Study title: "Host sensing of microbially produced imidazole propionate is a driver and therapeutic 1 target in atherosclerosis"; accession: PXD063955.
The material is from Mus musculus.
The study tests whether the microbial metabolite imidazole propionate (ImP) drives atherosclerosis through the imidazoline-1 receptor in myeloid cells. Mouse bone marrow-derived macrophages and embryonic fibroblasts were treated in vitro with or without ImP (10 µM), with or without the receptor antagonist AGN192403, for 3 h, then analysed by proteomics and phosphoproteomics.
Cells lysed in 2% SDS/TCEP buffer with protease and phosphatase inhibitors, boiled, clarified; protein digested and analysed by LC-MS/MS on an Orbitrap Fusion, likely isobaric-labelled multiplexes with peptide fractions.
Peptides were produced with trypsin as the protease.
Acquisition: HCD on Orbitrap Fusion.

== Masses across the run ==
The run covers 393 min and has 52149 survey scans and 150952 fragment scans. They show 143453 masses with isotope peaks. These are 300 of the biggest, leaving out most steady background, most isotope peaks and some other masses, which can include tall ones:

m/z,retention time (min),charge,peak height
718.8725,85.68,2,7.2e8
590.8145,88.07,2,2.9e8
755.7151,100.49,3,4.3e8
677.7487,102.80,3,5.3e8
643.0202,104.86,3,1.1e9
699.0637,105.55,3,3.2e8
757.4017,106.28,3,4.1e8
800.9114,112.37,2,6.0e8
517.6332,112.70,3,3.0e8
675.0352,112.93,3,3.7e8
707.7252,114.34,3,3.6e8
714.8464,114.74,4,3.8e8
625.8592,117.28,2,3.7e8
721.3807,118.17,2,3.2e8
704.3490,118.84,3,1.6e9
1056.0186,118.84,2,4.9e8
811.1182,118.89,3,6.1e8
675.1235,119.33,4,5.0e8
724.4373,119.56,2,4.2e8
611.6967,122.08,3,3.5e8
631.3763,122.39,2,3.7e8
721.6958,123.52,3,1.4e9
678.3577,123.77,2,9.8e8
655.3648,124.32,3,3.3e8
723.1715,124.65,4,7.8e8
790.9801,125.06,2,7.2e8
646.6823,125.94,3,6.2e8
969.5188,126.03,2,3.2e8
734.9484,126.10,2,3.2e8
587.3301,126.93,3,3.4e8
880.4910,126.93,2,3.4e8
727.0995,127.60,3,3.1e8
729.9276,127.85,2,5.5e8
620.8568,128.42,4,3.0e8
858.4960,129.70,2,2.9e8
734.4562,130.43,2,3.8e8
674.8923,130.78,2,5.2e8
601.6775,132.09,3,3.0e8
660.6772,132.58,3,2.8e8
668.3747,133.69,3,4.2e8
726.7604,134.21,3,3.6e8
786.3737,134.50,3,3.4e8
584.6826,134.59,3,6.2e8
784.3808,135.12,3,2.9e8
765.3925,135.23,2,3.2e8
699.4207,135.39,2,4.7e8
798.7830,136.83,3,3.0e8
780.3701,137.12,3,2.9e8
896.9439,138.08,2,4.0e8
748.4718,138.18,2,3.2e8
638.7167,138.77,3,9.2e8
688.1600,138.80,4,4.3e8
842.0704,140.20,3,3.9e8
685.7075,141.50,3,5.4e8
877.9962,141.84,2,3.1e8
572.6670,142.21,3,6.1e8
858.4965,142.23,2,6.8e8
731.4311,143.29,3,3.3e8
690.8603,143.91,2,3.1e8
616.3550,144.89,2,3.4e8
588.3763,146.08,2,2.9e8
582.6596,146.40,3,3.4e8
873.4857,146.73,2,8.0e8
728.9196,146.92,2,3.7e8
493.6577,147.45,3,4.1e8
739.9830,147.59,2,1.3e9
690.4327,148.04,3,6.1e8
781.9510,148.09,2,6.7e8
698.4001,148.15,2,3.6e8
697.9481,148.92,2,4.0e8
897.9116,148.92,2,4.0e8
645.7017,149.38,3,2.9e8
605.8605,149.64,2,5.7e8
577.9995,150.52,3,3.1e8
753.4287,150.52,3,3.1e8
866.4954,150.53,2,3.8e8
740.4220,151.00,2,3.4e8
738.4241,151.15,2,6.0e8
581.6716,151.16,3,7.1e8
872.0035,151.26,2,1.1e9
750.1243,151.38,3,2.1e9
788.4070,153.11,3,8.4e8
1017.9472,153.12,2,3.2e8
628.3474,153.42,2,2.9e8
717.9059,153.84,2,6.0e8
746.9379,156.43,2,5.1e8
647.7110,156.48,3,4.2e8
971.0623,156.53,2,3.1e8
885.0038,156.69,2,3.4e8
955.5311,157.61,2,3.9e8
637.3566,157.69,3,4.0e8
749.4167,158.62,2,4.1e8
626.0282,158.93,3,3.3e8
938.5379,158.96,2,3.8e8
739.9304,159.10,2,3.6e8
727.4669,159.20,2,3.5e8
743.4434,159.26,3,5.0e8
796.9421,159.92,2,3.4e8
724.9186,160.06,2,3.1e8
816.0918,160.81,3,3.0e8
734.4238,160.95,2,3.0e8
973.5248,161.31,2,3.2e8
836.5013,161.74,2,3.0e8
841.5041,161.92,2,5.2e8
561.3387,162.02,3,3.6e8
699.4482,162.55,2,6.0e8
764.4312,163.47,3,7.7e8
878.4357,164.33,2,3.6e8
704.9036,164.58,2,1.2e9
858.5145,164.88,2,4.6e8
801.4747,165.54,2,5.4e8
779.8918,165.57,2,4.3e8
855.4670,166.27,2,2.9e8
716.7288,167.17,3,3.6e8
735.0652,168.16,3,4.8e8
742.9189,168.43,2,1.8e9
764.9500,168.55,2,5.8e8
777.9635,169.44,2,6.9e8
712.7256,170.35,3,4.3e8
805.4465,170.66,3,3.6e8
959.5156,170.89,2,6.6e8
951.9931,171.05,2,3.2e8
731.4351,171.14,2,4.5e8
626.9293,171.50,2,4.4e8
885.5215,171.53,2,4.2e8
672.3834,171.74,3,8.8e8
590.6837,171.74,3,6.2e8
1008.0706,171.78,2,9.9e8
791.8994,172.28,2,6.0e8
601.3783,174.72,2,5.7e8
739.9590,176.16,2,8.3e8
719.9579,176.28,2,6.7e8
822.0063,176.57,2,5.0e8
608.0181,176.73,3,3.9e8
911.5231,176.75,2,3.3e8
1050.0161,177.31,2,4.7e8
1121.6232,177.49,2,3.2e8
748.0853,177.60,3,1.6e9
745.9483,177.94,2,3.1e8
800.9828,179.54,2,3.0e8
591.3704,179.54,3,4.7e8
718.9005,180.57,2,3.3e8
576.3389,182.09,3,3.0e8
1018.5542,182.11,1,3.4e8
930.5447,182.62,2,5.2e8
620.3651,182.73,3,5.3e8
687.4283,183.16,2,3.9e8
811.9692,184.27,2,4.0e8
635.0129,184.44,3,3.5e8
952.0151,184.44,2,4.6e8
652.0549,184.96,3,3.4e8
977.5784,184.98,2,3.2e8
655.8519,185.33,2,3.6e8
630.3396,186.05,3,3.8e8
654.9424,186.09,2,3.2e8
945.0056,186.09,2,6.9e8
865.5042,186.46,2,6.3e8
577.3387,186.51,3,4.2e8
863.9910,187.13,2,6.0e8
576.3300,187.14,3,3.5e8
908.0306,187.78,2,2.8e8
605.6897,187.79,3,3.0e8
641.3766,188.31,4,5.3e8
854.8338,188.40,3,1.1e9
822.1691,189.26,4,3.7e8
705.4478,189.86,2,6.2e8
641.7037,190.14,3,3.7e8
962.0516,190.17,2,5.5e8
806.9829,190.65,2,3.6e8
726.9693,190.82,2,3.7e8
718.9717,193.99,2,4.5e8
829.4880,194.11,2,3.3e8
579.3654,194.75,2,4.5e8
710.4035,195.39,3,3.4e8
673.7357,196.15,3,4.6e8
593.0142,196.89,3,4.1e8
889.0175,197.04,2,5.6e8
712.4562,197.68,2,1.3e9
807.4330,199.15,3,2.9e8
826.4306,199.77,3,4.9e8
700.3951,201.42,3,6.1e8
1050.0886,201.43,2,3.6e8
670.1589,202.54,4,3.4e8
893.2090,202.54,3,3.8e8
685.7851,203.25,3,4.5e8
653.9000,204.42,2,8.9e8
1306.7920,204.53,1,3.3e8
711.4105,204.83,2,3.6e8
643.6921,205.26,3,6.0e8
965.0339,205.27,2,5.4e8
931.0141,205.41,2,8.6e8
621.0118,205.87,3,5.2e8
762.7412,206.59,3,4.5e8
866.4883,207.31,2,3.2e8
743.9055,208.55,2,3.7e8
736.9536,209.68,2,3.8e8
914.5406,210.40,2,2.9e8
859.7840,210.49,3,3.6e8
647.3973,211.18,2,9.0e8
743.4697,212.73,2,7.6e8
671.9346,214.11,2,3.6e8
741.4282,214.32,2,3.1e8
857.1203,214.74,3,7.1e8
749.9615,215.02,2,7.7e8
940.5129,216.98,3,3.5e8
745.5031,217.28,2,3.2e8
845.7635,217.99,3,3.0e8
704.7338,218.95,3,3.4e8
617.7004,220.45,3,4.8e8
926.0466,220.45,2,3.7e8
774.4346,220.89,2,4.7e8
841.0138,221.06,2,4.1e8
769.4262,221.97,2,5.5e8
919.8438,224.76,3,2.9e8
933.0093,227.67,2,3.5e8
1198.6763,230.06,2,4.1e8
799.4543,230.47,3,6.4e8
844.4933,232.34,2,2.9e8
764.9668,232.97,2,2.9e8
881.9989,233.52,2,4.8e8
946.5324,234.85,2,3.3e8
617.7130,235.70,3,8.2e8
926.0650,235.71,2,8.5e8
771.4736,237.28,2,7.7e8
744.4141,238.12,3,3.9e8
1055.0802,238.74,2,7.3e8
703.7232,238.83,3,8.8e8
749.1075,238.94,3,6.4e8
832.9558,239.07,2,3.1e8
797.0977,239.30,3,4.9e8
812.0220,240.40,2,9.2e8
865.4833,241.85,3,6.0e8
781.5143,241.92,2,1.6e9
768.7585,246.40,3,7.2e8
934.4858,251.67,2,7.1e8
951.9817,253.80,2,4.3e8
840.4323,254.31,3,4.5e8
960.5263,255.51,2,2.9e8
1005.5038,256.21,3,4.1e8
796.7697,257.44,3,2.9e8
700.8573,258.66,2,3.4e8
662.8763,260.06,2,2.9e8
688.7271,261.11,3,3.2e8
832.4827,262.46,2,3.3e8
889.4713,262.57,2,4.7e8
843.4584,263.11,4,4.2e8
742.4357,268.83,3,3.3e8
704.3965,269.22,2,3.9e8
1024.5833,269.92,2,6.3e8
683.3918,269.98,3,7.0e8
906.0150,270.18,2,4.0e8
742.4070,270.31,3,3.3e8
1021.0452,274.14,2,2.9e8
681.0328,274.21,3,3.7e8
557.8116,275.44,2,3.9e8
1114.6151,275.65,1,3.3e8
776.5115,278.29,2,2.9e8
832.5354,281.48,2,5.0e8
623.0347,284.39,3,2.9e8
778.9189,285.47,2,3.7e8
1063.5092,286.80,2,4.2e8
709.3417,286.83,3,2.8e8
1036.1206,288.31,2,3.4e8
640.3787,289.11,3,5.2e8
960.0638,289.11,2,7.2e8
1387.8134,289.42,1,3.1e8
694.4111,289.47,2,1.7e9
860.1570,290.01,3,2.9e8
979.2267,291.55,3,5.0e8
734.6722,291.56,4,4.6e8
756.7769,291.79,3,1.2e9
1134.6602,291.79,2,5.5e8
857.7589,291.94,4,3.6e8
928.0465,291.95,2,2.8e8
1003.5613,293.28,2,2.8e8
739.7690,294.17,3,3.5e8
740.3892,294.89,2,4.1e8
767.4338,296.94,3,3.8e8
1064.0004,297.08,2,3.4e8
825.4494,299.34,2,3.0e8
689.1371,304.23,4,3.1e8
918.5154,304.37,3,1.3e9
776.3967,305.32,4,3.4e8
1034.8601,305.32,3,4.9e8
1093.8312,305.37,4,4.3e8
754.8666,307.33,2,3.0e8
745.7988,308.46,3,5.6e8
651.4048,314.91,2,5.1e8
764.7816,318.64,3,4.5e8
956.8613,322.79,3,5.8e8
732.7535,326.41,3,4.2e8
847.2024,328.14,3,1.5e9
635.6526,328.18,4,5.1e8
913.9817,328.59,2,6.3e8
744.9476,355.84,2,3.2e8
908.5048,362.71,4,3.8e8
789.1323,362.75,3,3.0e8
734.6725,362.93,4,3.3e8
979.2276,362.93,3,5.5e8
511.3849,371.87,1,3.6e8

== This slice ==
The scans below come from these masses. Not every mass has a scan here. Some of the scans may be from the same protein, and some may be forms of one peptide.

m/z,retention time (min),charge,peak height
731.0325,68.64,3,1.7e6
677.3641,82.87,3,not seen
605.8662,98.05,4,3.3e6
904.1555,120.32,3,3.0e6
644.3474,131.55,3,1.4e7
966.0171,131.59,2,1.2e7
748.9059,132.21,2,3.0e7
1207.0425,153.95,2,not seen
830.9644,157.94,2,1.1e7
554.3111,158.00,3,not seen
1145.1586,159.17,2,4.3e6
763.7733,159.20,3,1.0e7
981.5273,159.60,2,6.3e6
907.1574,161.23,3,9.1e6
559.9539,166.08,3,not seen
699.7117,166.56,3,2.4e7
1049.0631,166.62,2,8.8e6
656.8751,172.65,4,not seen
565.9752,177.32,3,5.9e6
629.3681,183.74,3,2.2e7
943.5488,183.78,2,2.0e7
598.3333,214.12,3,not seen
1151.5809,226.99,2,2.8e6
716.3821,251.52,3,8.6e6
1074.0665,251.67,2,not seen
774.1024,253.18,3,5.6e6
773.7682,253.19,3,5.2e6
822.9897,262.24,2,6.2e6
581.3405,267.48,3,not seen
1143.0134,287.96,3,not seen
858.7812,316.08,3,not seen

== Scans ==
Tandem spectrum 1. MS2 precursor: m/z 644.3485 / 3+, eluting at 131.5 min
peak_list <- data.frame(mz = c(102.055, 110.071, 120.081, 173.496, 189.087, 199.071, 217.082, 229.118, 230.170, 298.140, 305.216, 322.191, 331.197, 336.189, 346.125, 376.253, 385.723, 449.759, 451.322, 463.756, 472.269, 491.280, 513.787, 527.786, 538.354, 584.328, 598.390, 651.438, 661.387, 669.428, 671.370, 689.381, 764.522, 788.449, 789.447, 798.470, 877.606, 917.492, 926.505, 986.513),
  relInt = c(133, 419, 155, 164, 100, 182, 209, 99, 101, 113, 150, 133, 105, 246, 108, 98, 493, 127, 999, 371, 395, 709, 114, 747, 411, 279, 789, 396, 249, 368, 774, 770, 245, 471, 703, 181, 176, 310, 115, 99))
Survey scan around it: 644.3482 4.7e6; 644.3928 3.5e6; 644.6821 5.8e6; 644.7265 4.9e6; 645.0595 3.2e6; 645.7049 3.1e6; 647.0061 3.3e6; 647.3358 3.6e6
Fragment annotation:
  451.32 y1
  598.39 y2
  671.37 b4-H2O
  689.38 b4
  491.28 b2
  788.45 b5
  669.43 y3
  917.49 b6
  217.08 internal ES
  199.07 internal ES-H2O
  798.47 y4
  120.08 immonium F
  305.22 intact tag
  102.06 immonium E
  346.13 internal ESE
  189.09 internal ES-CO
  229.12 internal VE
  986.51 b7-H2O
  376.25 b1
ID: [+304.2071]-ADPTVESEEAFK[+304.2071], probability 0.99
Probably co-isolated: [+304.2071]-LNEQHQLILSK[+304.2071] (3+, m/z 644.39): y2 538.35, y3 651.44, b3 661.39, y4 764.52, b4 789.45, y5 877.61, b5 926.51

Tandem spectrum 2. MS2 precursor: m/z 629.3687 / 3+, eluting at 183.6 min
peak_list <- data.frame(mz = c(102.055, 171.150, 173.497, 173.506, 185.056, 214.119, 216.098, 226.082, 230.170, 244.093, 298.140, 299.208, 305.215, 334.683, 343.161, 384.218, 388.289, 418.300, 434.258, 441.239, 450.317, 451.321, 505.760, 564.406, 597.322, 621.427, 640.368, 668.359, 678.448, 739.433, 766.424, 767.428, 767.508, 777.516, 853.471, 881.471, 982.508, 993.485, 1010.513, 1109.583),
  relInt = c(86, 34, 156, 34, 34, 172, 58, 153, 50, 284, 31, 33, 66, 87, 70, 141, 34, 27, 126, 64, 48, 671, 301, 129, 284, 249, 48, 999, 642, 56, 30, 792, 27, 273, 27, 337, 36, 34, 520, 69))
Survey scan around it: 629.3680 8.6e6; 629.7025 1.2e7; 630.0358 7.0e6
Fragment annotation:
  668.36 b3
  767.43 b4
  451.32 y1
  678.45 y4
  1010.51 b6
  881.47 b5
  244.09 internal NE
  597.32 b2
  777.52 y5
  621.43 y3
  214.12 internal VN
  226.08 internal NE-H2O
  564.41 y2
  434.26 b1
  102.06 immonium E
  343.16 internal VNE
  1109.58 b7
  305.22 intact tag
  216.10 internal NE-CO
  739.43 a4
  640.37 a3
  993.49 b6-NH3
  853.47 a5
ID: [+304.2071]-EYAVNEVVGGIK[+304.2071], probability 0.99

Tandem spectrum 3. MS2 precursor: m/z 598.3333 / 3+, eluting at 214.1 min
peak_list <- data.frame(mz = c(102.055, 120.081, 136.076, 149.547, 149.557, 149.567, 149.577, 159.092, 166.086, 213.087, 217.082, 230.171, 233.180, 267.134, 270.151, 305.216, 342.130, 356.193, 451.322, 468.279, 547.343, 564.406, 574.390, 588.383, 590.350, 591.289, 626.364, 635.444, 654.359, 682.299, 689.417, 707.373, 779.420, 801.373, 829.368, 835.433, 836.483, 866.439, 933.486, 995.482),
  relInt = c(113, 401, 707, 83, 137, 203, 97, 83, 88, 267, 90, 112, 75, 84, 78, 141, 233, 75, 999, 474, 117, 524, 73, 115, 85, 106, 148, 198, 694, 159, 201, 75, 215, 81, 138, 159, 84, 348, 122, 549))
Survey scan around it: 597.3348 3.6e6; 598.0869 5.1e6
Fragment annotation:
  451.32 y1
  136.08 immonium Y
  654.36 b2
  995.48 b5
  564.41 y2
  468.28 b1
  866.44 b4
  213.09 internal PD
  342.13 internal PDE
  635.44 y3
  626.36 a2
  305.22 intact tag
  102.06 immonium E
  159.09 immonium W
ID: [+304.2071]-YWPDEYALK[+304.2071], probability 0.99

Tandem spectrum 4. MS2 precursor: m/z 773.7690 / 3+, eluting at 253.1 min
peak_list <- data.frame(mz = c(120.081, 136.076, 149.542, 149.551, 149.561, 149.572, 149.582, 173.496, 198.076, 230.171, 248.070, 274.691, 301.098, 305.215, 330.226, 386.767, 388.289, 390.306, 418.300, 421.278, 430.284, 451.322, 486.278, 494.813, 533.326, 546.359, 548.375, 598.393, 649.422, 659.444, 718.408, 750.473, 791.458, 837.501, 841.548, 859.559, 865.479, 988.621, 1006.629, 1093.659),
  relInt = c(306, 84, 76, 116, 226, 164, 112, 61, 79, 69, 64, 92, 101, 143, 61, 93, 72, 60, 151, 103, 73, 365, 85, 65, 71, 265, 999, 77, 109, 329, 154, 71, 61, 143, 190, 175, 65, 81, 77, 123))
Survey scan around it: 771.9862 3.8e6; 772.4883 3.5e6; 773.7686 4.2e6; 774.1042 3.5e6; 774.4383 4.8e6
Fragment annotation:
  548.38 y2
  451.32 y1
  659.44 b3
  120.08 immonium F
  546.36 b2
  841.55 b5-H2O
  859.56 b5
  418.30 b1
  305.22 intact tag
  837.50 y5
  1093.66 b7
  649.42 y3
  274.69 y2++
  988.62 b6-H2O
  1006.63 b6
  750.47 y4
  248.07 internal SC[+57.0215]
  390.31 a1
ID: [+304.2071]-LQLLSFSC[+57.0215]GTASTTPK[+304.2071], probability 0.99

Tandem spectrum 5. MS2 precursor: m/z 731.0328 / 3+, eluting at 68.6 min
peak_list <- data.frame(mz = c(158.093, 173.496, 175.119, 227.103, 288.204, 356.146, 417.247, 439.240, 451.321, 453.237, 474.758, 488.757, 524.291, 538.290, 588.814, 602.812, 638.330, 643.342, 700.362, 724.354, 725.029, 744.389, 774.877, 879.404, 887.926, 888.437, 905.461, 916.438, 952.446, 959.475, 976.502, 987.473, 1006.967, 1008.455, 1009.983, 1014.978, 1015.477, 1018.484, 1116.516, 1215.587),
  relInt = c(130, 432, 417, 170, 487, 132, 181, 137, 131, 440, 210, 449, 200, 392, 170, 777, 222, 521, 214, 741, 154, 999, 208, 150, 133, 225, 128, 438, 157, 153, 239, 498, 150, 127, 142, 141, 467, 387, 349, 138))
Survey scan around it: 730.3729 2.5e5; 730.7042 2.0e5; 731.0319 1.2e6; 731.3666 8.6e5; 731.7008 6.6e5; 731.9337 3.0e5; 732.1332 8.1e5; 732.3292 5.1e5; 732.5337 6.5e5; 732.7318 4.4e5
Fragment annotation:
  744.39 y6
  602.81 b8++
  724.35 b11++
  643.34 y5
  987.47 y9
  288.20 y2
  488.76 b6++
  453.24 b5++
  916.44 y8
  175.12 y1
  538.29 b7++
  1116.52 y10
  976.50 b6
  888.44 b5-NH3
  638.33 b9++
  774.88 b12++
  417.25 y3
  227.10 internal PE
  952.45 b15++
  725.03 parent-H2O+++
  959.48 b6-NH3
  1215.59 y11
  887.93 b14++
  356.15 internal PEE
  158.09 y1-NH3
  905.46 b5
ID: [+304.2071]-REEGEAVEAGDTPEELR, probability 0.99

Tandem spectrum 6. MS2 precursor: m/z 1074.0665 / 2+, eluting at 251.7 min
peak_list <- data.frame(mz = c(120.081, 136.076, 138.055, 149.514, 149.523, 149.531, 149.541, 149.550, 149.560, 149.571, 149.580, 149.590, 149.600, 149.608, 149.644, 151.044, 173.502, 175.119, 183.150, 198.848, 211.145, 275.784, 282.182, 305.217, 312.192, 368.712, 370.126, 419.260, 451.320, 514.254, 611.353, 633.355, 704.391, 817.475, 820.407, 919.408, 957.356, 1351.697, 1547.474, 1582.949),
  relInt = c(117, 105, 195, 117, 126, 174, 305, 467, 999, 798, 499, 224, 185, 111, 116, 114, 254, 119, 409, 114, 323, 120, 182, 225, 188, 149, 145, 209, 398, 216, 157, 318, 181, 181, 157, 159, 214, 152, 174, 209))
Fragment annotation:
  451.32 y1
  633.36 b3
  305.22 intact tag
  419.26 b1
  704.39 b4
  817.48 b5
  611.35 y2
  1351.70 b9
  136.08 immonium Y
ID: [+304.2071]-NVDAILEEYANC[+57.0215]K[+304.2071], probability 0.99

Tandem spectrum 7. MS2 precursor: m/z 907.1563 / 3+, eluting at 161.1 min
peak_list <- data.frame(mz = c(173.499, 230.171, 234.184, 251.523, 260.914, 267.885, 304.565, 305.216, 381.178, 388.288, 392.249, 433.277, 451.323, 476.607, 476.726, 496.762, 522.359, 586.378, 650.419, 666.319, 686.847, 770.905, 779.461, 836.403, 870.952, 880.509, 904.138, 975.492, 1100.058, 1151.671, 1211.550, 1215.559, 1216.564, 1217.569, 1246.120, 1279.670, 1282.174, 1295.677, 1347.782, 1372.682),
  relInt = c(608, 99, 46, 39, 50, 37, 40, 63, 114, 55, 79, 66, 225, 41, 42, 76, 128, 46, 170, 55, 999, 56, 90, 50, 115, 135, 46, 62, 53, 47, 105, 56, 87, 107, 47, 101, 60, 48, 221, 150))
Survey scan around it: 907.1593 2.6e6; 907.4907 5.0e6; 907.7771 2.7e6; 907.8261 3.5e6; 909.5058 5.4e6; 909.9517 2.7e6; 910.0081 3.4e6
Fragment annotation:
  686.85 b9++
  451.32 y1
  1347.78 y11
  650.42 y4
  1372.68 b9
  880.51 y6
  522.36 y2
  870.95 b13++
  381.18 internal PPAD
  779.46 y5
  392.25 b1
  496.76 b5++
  305.22 intact tag
  975.49 b5-NH3
  1151.67 y9
ID: [+304.2071]-SWEERPPADPVATVTEGAAK[+304.2071], probability 0.99

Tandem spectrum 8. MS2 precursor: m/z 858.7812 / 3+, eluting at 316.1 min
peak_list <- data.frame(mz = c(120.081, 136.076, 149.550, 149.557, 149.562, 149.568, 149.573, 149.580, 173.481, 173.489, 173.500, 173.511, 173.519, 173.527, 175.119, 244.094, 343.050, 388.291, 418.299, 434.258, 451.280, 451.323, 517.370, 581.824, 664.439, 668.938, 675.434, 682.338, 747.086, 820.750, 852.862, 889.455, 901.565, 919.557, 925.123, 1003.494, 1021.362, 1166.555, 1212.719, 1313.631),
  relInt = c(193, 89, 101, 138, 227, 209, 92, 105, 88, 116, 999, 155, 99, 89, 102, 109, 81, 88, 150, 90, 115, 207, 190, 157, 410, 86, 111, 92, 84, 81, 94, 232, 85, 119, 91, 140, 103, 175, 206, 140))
Fragment annotation:
  664.44 b3
  889.46 y7
  120.08 immonium F
  517.37 b2
  1166.56 y9
  418.30 b1
  1313.63 y10
  1003.49 y8
  919.56 b6
  175.12 y1
  136.08 immonium Y
ID: [+304.2071]-IVFPSANEVFYNPVQEFNR, probability 0.99

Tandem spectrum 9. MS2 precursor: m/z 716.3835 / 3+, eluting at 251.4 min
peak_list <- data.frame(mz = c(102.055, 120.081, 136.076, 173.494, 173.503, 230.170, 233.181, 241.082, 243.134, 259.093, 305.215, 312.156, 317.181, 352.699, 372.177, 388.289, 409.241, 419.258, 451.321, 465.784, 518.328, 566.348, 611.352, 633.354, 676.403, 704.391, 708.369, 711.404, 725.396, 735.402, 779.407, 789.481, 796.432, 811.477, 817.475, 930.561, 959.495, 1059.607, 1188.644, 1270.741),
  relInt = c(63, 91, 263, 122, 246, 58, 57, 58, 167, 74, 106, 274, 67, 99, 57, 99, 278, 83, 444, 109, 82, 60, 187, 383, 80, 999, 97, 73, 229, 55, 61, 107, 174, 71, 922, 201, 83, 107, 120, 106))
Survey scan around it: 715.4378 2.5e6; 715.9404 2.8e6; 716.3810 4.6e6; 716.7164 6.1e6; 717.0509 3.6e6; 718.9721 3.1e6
Same neutral mass as scan 6, in a different charge state and at about the same time. Shared peaks include that scan's b1, b3, b4, b5, y1 and y2.
Fragment annotation:
  704.39 b4
  817.48 b5
  451.32 y1
  633.35 b3
  136.08 immonium Y
  725.40 y3
  930.56 b6
  611.35 y2
  796.43 y4
  243.13 internal LE
  1188.64 b8
  789.48 a5
  1059.61 b7
  305.22 intact tag
  708.37 y3-NH3
  419.26 b1
  959.50 y5
  518.33 b2
  259.09 internal EE
  102.06 immonium E
  779.41 y4-NH3
  241.08 internal EE-H2O
  372.18 internal LEE
ID: [+304.2071]-NVDAILEEYANC[+57.0215]K[+304.2071], probability 0.99

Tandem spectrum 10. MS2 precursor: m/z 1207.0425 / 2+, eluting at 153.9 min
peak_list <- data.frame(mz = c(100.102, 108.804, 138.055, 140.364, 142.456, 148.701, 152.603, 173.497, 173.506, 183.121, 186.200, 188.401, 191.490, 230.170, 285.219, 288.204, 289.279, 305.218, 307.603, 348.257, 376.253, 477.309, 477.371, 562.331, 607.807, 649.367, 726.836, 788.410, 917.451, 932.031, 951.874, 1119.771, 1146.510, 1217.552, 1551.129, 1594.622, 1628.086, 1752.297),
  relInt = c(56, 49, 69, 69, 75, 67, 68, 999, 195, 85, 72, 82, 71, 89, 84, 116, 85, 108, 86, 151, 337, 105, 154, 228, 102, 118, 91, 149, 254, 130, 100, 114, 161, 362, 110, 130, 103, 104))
Fragment annotation:
  1217.55 y11
  376.25 b1
  917.45 y7
  562.33 b2
  1146.51 y10
  348.26 a1
  788.41 y6
  649.37 b3
  288.20 y2
  305.22 intact tag
ID: [+304.2071]-AWSTGNC[+57.0215]DAGGDEWGQEIR, probability 0.90

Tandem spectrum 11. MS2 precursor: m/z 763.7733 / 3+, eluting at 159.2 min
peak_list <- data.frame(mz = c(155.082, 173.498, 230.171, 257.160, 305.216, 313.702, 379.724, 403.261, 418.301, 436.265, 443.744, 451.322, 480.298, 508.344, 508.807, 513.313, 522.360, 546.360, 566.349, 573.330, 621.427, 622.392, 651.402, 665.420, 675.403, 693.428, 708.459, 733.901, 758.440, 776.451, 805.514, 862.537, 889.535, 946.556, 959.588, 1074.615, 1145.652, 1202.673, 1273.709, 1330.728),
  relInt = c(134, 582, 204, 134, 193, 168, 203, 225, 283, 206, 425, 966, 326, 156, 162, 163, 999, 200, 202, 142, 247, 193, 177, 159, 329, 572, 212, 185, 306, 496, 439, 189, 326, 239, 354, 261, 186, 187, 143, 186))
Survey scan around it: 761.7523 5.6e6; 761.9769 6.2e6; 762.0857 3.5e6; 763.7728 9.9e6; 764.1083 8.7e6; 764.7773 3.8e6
Fragment annotation:
  522.36 y2
  451.32 y1
  776.45 b4
  805.51 y5
  959.59 y7
  675.40 b3
  889.54 b5
  480.30 y7++
  758.44 b4-H2O
  418.30 b1
  1074.62 b7
  621.43 y3
  946.56 b6
  403.26 y5++
  708.46 y4
  546.36 b2
  305.22 intact tag
  862.54 y6
  1202.67 b9
  1145.65 b8
  1330.73 b11
  508.81 y8++
  1273.71 b10
  155.08 internal GP
ID: [+304.2071]-LQETLGQAGAGPGPSVAK[+304.2071], probability 0.99

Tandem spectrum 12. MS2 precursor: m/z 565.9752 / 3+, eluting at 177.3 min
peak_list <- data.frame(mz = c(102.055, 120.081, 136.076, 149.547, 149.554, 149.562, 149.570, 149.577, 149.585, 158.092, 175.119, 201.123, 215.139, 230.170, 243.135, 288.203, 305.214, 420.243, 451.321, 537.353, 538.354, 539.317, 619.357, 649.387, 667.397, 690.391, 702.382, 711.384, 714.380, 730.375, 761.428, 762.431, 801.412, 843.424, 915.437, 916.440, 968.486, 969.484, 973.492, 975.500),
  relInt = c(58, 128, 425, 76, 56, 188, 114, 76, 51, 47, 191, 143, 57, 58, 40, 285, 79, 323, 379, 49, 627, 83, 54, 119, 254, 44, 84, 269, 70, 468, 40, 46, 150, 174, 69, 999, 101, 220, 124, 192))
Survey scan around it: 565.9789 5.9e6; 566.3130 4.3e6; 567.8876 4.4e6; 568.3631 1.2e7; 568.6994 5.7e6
Fragment annotation:
  916.44 b5
  538.35 y2
  730.38 b3
  136.08 immonium Y
  451.32 y1
  420.24 b1
  667.40 y3
  801.41 b4
  120.08 immonium F
  649.39 y3-H2O
  702.38 a3
  539.32 a2
  305.21 intact tag
  102.06 immonium E
  215.14 internal LE-CO
  243.14 internal LE
ID: [+304.2071]-DFYADLESK[+304.2071], probability 0.99

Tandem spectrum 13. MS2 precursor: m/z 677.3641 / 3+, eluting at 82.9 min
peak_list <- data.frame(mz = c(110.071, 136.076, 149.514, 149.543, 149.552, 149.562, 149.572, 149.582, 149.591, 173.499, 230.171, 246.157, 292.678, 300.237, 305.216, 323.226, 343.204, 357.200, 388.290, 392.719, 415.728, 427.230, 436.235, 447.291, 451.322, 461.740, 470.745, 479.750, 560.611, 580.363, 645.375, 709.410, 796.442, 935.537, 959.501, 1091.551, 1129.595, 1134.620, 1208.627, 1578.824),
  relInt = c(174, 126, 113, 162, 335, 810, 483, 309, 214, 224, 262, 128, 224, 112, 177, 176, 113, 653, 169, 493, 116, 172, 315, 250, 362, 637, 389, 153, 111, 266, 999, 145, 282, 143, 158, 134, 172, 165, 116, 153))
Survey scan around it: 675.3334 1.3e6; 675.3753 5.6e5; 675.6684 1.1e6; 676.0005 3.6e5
Fragment annotation:
  357.20 b4++
  392.72 b5++
  470.75 b7-H2O++
  451.32 y1
  436.24 b6++
  796.44 y4
  580.36 y2
  447.29 b2
  292.68 b3++
  305.22 intact tag
  110.07 immonium H
  427.23 b6-H2O++
  959.50 y5
  479.75 b7++
  709.41 y3
  136.08 immonium Y
ID: [+304.2071]-AAHEASSLYSEEK[+304.2071], probability 0.99

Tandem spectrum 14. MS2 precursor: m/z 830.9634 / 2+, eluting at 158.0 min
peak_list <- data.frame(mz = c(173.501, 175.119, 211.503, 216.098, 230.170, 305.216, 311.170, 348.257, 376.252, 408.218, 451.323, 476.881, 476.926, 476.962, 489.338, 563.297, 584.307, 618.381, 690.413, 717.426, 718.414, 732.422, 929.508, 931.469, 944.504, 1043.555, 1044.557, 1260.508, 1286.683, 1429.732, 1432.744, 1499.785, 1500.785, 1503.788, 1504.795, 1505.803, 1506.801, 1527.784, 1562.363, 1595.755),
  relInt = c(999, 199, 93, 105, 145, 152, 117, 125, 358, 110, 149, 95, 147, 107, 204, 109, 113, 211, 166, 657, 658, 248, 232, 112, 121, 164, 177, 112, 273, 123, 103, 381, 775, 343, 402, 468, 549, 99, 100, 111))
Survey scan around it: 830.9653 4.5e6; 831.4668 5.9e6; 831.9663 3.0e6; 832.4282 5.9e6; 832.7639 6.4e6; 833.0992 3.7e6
Fragment annotation:
  717.43 y7
  376.25 b1
  732.42 b4
  929.51 y9
  618.38 b3
  489.34 b2
  175.12 y1
  1044.56 y10 isotope
  1043.56 y10
  305.22 intact tag
  348.26 a1
  944.50 b6
  408.22 y8-NH3++
ID: [+304.2071]-ALENPDTASLLGR, probability 0.99

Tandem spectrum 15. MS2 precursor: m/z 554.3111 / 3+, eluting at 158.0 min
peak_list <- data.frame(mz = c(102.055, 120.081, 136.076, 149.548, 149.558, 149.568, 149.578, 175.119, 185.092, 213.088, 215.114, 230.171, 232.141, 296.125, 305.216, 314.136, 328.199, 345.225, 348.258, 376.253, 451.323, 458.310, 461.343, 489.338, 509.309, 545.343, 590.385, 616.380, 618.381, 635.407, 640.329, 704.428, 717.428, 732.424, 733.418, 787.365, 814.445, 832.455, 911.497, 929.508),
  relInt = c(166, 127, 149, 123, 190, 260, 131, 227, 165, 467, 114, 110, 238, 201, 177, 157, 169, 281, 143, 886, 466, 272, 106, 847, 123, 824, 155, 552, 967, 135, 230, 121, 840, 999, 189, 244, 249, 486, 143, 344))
Same neutral mass as scan 14, at another charge and at about the same time. The peaks in common include that scan's b1, b2, b3, b4, y1, y7 and y9.
Fragment annotation:
  732.42 b4
  618.38 b3
  376.25 b1
  489.34 b2
  717.43 y7
  545.34 y5
  616.38 y6
  832.46 y8
  213.09 internal PD
  929.51 y9
  345.23 y3
  458.31 y4
  814.45 y8-H2O
  232.14 y2
  175.12 y1
  296.13 internal PDT-H2O
  305.22 intact tag
  328.20 y3-NH3
  102.06 immonium E
  185.09 internal PD-CO
  314.14 internal PDT
  590.39 a3
  348.26 a1
  911.50 y9-H2O
  704.43 a4
  215.11 y2-NH3
  461.34 a2
ID: [+304.2071]-ALENPDTASLLGR, probability 0.99

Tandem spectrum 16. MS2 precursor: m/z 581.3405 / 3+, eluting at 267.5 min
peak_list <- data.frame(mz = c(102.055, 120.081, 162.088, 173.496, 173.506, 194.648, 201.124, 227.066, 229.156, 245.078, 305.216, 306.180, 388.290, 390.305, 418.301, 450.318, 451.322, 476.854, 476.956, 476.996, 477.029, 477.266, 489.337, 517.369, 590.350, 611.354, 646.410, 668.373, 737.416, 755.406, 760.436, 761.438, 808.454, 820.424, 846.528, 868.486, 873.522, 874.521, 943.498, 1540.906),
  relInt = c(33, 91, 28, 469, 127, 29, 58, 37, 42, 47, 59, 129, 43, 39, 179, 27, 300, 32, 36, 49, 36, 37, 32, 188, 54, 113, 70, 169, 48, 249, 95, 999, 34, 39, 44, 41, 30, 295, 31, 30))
Fragment annotation:
  761.44 b4
  451.32 y1
  874.52 b5
  755.41 y4
  517.37 b2
  418.30 b1
  668.37 y3
  306.18 y2++
  611.35 y2
  646.41 b3
  305.22 intact tag
  201.12 internal LS
  245.08 internal ED
  846.53 a5
  868.49 y5
  390.31 a1
  227.07 internal ED-H2O
  102.06 immonium E
ID: [+304.2071]-LVEDILSGC[+57.0215]K[+304.2071], probability 0.99

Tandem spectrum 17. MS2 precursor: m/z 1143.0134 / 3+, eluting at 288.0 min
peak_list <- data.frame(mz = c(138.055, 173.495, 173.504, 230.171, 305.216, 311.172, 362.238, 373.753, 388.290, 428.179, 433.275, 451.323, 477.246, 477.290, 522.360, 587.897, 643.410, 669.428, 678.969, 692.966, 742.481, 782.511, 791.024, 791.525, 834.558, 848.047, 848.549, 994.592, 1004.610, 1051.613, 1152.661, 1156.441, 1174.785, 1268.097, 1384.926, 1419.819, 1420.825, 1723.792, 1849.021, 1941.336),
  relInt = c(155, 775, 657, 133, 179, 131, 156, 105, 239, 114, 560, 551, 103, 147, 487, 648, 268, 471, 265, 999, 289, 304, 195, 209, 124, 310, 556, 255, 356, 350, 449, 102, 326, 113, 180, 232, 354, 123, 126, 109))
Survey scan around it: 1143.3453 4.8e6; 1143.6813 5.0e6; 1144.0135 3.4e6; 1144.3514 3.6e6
Fragment annotation:
  692.97 b8++
  587.90 b6++
  433.28 b2
  848.55 b11++ isotope
  451.32 y1
  522.36 y2
  669.43 y3
  1152.66 y8
  1004.61 b14++
  1420.83 y11 isotope
  1051.61 y7
  1174.79 b6
  848.05 b11++
  782.51 y4
  742.48 b5
  643.41 b4
  994.59 y6
  1419.82 y11
  791.53 b10++ isotope
  791.02 b10++
  1384.93 b8
  305.22 intact tag
  362.24 b1
  311.17 internal PVN
  428.18 internal NPTD
ID: [+304.2071]-GAPLVK[+304.2071]PLPVNPTDPAVTGPDIFAK[+304.2071], probability 0.99

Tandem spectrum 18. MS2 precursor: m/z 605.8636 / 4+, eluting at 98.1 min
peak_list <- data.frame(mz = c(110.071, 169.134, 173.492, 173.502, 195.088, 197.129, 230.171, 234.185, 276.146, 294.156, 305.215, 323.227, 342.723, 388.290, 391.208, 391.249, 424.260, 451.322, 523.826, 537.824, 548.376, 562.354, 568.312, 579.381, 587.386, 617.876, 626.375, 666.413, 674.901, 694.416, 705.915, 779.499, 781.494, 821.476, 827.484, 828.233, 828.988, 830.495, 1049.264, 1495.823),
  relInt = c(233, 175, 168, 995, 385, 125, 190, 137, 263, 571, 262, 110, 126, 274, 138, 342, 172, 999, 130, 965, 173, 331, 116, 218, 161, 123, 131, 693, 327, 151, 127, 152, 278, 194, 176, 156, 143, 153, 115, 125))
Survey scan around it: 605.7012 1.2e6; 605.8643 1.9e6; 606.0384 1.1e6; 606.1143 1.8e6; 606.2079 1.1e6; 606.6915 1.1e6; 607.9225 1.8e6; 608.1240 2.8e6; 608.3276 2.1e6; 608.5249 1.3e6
Fragment annotation:
  451.32 y1
  537.82 b8++
  666.41 y3
  294.16 b3
  195.09 b2
  562.35 y2-NH3
  781.49 internal PPPGK[+304.2071]
  276.15 b3-H2O
  305.22 intact tag
  110.07 immonium H
  579.38 y2
  821.48 b14++
  169.13 internal VP-CO
  424.26 b10+++
  587.39 internal PGK[+304.2071]
  779.50 y4
  391.21 b4
  705.92 b12-H2O++
  197.13 internal VP
  568.31 internal PVASVN
ID: HGVPPPGK[+304.2071]PVASVNISQK[+304.2071], probability 0.99

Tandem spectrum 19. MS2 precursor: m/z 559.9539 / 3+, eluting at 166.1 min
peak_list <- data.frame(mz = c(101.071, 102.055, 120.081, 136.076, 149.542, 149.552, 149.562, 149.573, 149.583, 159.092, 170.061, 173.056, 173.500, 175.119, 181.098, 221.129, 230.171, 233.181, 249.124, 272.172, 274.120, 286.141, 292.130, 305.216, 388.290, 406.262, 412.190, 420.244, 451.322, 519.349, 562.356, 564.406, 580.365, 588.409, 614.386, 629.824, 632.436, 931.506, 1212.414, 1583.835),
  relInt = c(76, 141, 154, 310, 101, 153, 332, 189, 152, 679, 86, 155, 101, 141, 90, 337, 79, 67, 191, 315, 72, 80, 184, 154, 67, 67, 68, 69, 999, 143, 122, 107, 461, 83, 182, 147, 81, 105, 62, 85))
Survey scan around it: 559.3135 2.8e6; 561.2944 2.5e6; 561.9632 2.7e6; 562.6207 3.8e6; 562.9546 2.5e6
Fragment annotation: -
ID: no reliable match

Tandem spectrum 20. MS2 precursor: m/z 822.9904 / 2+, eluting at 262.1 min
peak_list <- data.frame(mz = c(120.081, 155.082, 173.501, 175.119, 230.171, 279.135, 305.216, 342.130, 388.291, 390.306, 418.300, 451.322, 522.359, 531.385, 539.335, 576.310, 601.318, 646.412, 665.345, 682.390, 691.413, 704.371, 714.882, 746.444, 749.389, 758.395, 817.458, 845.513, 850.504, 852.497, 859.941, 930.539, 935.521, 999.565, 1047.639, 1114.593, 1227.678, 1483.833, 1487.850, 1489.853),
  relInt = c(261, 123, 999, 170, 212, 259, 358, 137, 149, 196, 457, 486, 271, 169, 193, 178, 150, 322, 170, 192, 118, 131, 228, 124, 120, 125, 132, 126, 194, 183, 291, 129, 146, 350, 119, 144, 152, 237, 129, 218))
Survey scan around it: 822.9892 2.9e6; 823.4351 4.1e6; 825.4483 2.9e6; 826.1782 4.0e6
Fragment annotation:
  451.32 y1
  418.30 b1
  305.22 intact tag
  999.57 y6
  646.41 b3
  522.36 y2
  120.08 immonium F
  390.31 a1
  850.50 b5
  682.39 y3
  852.50 y5
  531.39 b2
  1227.68 y8
  1114.59 y7
ID: [+304.2071]-LIDFGLC[+57.0215]AK[+304.2071], probability 0.99

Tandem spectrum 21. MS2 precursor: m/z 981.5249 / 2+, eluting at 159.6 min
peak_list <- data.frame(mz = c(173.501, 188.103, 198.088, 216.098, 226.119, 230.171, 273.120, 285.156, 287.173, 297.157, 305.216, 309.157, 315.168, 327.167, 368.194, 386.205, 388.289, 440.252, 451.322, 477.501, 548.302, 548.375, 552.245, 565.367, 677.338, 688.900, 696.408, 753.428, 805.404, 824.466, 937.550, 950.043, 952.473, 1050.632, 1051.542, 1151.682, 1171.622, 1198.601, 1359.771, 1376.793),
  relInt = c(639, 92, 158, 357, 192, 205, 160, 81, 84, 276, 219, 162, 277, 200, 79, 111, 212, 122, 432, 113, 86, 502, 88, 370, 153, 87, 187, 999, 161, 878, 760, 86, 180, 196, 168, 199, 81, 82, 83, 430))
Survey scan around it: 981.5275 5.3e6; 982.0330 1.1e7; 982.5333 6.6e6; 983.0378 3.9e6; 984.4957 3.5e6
Fragment annotation:
  548.38 y2
  451.32 y1
  305.22 intact tag
  952.47 b5
  1051.54 b6
  805.40 b4
  548.30 b2
  1198.60 b7
ID: [+304.2071]-NEEQFVFSEPK[+304.2071], probability 0.99

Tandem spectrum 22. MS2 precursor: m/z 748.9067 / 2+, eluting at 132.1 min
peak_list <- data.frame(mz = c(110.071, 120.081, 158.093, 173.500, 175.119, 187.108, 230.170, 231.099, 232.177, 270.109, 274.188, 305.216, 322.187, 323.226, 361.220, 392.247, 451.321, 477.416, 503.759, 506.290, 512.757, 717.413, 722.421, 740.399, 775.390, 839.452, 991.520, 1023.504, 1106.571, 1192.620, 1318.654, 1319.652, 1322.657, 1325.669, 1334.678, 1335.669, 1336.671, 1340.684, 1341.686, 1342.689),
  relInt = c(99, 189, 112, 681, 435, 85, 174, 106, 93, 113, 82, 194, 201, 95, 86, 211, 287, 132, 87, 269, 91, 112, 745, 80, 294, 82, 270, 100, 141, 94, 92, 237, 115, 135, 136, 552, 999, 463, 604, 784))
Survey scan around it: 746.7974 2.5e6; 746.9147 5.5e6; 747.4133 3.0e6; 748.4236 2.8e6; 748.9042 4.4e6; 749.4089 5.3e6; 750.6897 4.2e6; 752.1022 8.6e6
Fragment annotation:
  722.42 y6
  175.12 y1
  775.39 b5
  991.52 y9
  506.29 b2
  392.25 b1
  305.22 intact tag
  120.08 immonium F
  270.11 internal PGD
  158.09 y1-NH3
  1023.50 b7
  361.22 y3
  274.19 y2
  740.40 parent-NH3++
ID: [+304.2071]-SNPGDFTLSVR, probability 0.99

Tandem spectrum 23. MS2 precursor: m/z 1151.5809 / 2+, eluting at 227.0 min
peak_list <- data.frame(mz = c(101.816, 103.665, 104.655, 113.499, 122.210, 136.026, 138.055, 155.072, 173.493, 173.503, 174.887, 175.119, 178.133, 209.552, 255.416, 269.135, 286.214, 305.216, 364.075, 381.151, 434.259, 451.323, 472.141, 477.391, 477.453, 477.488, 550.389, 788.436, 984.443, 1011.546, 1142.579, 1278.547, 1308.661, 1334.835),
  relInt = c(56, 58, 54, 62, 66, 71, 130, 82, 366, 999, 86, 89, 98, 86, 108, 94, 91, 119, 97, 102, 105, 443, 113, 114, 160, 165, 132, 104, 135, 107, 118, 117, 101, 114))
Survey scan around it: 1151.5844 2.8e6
Fragment annotation:
  451.32 y1
  984.44 b5
  550.39 y2
  305.22 intact tag
  1142.58 parent-H2O++
  1278.55 b7
  434.26 b1
ID: [+304.2071]-EQFC[+57.0215]DYMFQQAVK[+304.2071], probability 0.90

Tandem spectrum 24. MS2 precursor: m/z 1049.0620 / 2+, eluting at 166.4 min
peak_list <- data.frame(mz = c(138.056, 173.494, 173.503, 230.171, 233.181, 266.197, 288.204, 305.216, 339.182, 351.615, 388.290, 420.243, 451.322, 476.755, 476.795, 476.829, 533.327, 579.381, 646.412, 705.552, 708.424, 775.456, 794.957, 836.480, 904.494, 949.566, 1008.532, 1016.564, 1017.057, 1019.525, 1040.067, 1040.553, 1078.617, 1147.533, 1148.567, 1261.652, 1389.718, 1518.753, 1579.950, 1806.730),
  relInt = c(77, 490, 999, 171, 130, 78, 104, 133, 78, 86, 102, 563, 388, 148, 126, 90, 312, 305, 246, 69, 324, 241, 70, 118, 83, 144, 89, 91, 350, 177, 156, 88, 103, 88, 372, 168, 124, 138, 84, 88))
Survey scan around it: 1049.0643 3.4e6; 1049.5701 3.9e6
Fragment annotation:
  420.24 b1
  451.32 y1
  1148.57 b7
  708.42 y3
  533.33 b2
  579.38 y2
  646.41 b3
  775.46 b4
  1019.53 b6
  1261.65 b8
  1040.07 parent-H2O++
  949.57 y5
  1518.75 b10
  305.22 intact tag
  1389.72 b9
  836.48 y4
  1078.62 y6
  1040.55 parent-NH3++
  904.49 b5
ID: [+304.2071]-DLLEEDELQEQK[+304.2071], probability 0.99

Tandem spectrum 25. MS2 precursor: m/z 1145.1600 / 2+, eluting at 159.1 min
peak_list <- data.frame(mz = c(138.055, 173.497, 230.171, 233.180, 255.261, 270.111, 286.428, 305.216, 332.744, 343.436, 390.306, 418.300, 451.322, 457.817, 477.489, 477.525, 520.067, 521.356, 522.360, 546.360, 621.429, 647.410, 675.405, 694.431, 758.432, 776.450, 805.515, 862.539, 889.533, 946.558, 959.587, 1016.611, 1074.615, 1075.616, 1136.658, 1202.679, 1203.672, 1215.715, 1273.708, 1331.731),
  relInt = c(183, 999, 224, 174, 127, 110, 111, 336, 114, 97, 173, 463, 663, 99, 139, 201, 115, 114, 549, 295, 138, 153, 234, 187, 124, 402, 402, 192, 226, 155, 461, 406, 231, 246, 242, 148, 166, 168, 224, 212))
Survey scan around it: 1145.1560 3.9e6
The same neutral mass as scan 11, in a different charge state and at about the same time. Recurring here: scan 11's b9, b10, y1, y2, y3, y5, y6 and y7.
Fragment annotation:
  451.32 y1
  522.36 y2
  418.30 b1
  959.59 y7
  1016.61 y8
  776.45 b4
  805.52 y5
  305.22 intact tag
  546.36 b2
  1075.62 b7 isotope
  1136.66 parent-NH3++
  675.41 b3
  1074.62 b7
  889.53 b5
  1273.71 b10
  862.54 y6
  390.31 a1
  1215.72 y11
  1203.67 b9 isotope
  946.56 b6
  647.41 a3
  1202.68 b9
  621.43 y3
  758.43 b4-H2O
ID: [+304.2071]-LQETLGQAGAGPGPSVAK[+304.2071], probability 0.99

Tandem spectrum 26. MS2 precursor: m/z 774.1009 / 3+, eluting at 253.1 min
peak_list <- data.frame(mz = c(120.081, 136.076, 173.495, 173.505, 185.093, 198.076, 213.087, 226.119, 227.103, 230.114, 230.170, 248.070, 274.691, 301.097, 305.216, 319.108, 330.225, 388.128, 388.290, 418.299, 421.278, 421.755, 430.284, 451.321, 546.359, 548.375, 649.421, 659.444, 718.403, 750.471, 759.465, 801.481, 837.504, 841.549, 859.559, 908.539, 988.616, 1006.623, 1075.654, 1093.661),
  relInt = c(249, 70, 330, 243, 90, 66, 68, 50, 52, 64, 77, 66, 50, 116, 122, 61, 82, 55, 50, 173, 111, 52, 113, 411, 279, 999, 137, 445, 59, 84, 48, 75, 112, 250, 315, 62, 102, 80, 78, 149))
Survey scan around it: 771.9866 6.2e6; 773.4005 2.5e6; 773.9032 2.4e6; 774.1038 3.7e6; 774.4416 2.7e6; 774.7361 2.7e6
Fragment annotation:
  548.38 y2
  659.44 b3
  451.32 y1
  859.56 b5
  546.36 b2
  841.55 b5-H2O
  120.08 immonium F
  418.30 b1
  1093.66 b7
  649.42 y3
  305.22 intact tag
  301.10 internal C[+57.0215]GT-H2O
  837.50 y5
  988.62 b6-H2O
  750.47 y4
  1006.62 b6
  1075.65 b7-H2O
  248.07 internal SC[+57.0215]
  230.11 internal GTA
  908.54 y6
  319.11 internal C[+57.0215]GT
  274.69 y2++
ID: [+304.2071]-LQLLSFSC[+57.0215]GTASTTPK[+304.2071] via the M+1 peak, probability 0.99

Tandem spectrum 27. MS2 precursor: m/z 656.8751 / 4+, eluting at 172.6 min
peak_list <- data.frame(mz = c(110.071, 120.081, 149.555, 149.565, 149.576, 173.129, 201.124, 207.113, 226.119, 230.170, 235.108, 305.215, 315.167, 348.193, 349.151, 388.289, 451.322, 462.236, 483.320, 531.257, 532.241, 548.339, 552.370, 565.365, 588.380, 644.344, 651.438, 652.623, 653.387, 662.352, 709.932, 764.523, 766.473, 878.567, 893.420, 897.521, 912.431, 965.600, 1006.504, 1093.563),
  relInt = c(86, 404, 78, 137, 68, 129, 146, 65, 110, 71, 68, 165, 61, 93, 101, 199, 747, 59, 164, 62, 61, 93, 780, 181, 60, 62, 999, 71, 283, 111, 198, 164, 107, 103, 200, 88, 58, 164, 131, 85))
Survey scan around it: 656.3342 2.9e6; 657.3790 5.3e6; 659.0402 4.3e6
Fragment annotation:
  451.32 y1
  120.08 immonium F
  653.39 b6++
  709.93 b7++
  305.22 intact tag
  483.32 b3++
  766.47 b8++
  897.52 b10++
  110.07 immonium H
  1093.56 y6
  652.62 parent-NH3++++
  588.38 y2
ID: [+304.2071]-DLK[+304.2071]PENLLFDENHK[+304.2071], probability 0.99

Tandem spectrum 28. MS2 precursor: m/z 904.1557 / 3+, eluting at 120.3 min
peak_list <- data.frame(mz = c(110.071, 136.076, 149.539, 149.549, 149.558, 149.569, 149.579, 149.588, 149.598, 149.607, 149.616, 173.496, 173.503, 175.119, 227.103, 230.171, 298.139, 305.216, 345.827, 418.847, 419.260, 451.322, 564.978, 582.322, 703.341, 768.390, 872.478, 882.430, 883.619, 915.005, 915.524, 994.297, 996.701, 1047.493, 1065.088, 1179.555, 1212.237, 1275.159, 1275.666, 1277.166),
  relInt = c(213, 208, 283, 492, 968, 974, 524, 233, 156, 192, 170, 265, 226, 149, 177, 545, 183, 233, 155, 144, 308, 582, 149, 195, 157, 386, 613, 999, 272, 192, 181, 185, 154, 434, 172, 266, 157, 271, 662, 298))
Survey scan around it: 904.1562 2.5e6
Fragment annotation:
  882.43 b5
  451.32 y1
  768.39 b4
  419.26 b1
  883.62 y2
  1179.56 b8
  305.22 intact tag
  136.08 immonium Y
  582.32 b2
  915.01 y10++
  298.14 internal PEA
  1065.09 y13++
  996.70 y3
ID: [+304.2071]-NYGENPEAYNEELK[+304.2071]K[+304.2071], probability 0.99

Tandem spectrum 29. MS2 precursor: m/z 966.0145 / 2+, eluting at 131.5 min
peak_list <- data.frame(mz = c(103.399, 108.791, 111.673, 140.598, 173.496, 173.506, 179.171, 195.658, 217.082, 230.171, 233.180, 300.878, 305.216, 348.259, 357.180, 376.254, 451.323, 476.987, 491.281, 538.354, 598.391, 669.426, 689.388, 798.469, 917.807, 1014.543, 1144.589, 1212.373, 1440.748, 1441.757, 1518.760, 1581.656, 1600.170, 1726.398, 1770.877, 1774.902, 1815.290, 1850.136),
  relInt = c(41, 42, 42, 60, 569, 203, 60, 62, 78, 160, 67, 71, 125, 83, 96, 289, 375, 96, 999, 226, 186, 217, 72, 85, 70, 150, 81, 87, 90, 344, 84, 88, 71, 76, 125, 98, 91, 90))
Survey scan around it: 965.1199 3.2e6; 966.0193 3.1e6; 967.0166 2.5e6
Same neutral mass as scan 1, at another charge and at about the same time. Shared peaks include scan 1's b1, b2, b4, y1, y2, y3 and y4.
Fragment annotation:
  491.28 b2
  451.32 y1
  376.25 b1
  669.43 y3
  598.39 y2
  1014.54 y6
  305.22 intact tag
  1440.75 y10
  798.47 y4
  348.26 a1
  217.08 internal ES
  689.39 b4
ID: [+304.2071]-ADPTVESEEAFK[+304.2071], probability 0.99

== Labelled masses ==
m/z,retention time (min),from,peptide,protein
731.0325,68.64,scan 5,[+304.2071]-REEGEAVEAGDTPEELR,Ptpn23
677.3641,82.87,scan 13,[+304.2071]-AAHEASSLYSEEK[+304.2071],Ptpn23
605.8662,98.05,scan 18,HGVPPPGK[+304.2071]PVASVNISQK[+304.2071],Ptpn23
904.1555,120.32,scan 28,[+304.2071]-NYGENPEAYNEELK[+304.2071]K[+304.2071],Ptpn23
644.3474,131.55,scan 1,[+304.2071]-ADPTVESEEAFK[+304.2071],Morf4l2
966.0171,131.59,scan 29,[+304.2071]-ADPTVESEEAFK[+304.2071],Morf4l2
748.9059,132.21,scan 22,[+304.2071]-SNPGDFTLSVR,Ptpn11
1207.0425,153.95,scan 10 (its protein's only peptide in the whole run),[+304.2071]-AWSTGNC[+57.0215]DAGGDEWGQEIR,Cpped1 (rests on one peptide)
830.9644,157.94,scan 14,[+304.2071]-ALENPDTASLLGR,Ptpn23
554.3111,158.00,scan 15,[+304.2071]-ALENPDTASLLGR,Ptpn23
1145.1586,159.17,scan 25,[+304.2071]-LQETLGQAGAGPGPSVAK[+304.2071],Ptpn23
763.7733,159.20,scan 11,[+304.2071]-LQETLGQAGAGPGPSVAK[+304.2071],Ptpn23
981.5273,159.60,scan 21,[+304.2071]-NEEQFVFSEPK[+304.2071],Melk
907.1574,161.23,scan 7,[+304.2071]-SWEERPPADPVATVTEGAAK[+304.2071],Trmt1
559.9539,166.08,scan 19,unlabelled,-
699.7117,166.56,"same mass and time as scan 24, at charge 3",[+304.2071]-DLLEEDELQEQK[+304.2071],Ptpn23
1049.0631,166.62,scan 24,[+304.2071]-DLLEEDELQEQK[+304.2071],Ptpn23
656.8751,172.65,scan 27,[+304.2071]-DLK[+304.2071]PENLLFDENHK[+304.2071],Melk
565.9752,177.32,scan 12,[+304.2071]-DFYADLESK[+304.2071],Ptpn23
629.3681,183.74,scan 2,[+304.2071]-EYAVNEVVGGIK[+304.2071],Morf4l2
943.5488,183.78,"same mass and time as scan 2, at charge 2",[+304.2071]-EYAVNEVVGGIK[+304.2071],Morf4l2
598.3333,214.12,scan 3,[+304.2071]-YWPDEYALK[+304.2071],Ptpn11
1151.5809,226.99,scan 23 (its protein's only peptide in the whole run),[+304.2071]-EQFC[+57.0215]DYMFQQAVK[+304.2071],Pelo (rests on one peptide)
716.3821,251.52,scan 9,[+304.2071]-NVDAILEEYANC[+57.0215]K[+304.2071],Morf4l2
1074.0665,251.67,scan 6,[+304.2071]-NVDAILEEYANC[+57.0215]K[+304.2071],Morf4l2
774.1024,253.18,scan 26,[+304.2071]-LQLLSFSC[+57.0215]GTASTTPK[+304.2071] via the M+1 peak,Melk
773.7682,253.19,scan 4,[+304.2071]-LQLLSFSC[+57.0215]GTASTTPK[+304.2071],Melk
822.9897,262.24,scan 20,[+304.2071]-LIDFGLC[+57.0215]AK[+304.2071],Melk
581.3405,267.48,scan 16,[+304.2071]-LVEDILSGC[+57.0215]K[+304.2071],Melk
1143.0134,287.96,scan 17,[+304.2071]-GAPLVK[+304.2071]PLPVNPTDPAVTGPDIFAK[+304.2071],Ptpn23
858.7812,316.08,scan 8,[+304.2071]-IVFPSANEVFYNPVQEFNR,Trmt1

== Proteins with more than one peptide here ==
- Scans 1, 2, 6, 9 and 29: 3 peptides of Mortality factor 4-like protein 2 (Morf4l2, Q9R0Q4). These scans cover residues 105-116, 154-166 and 176-187 of its 288 residues.
- Scans 3 and 22: 2 peptides of Tyrosine-protein phosphatase non-receptor type 11 (Ptpn11, P35235). These scans cover residues 36-46 and 370-378 of its 593 residues.
- Scans 4, 16, 20, 21, 26 and 27: 5 peptides of Maternal embryonic leucine zipper kinase (Melk, Q61846). These scans cover residues 132-145, 148-156, 332-347, 427-437 and 633-642 of its 643 residues.
- Scans 5, 11, 12, 13, 14, 15, 17, 18, 24, 25 and 28: 9 peptides of Tyrosine-protein phosphatase non-receptor type 23 (Ptpn23, Q6PB44). These scans cover residues 33-47, 220-232, 335-359, 364-376, 461-490, 679-687, 733-749 and 1516-1533 of its 1692 residues.
- Scans 7 and 8: 2 peptides of tRNA (guanine(26)-N(2))-dimethyltransferase (Trmt1, Q3TX08). These scans cover residues 45-83 of its 663 residues.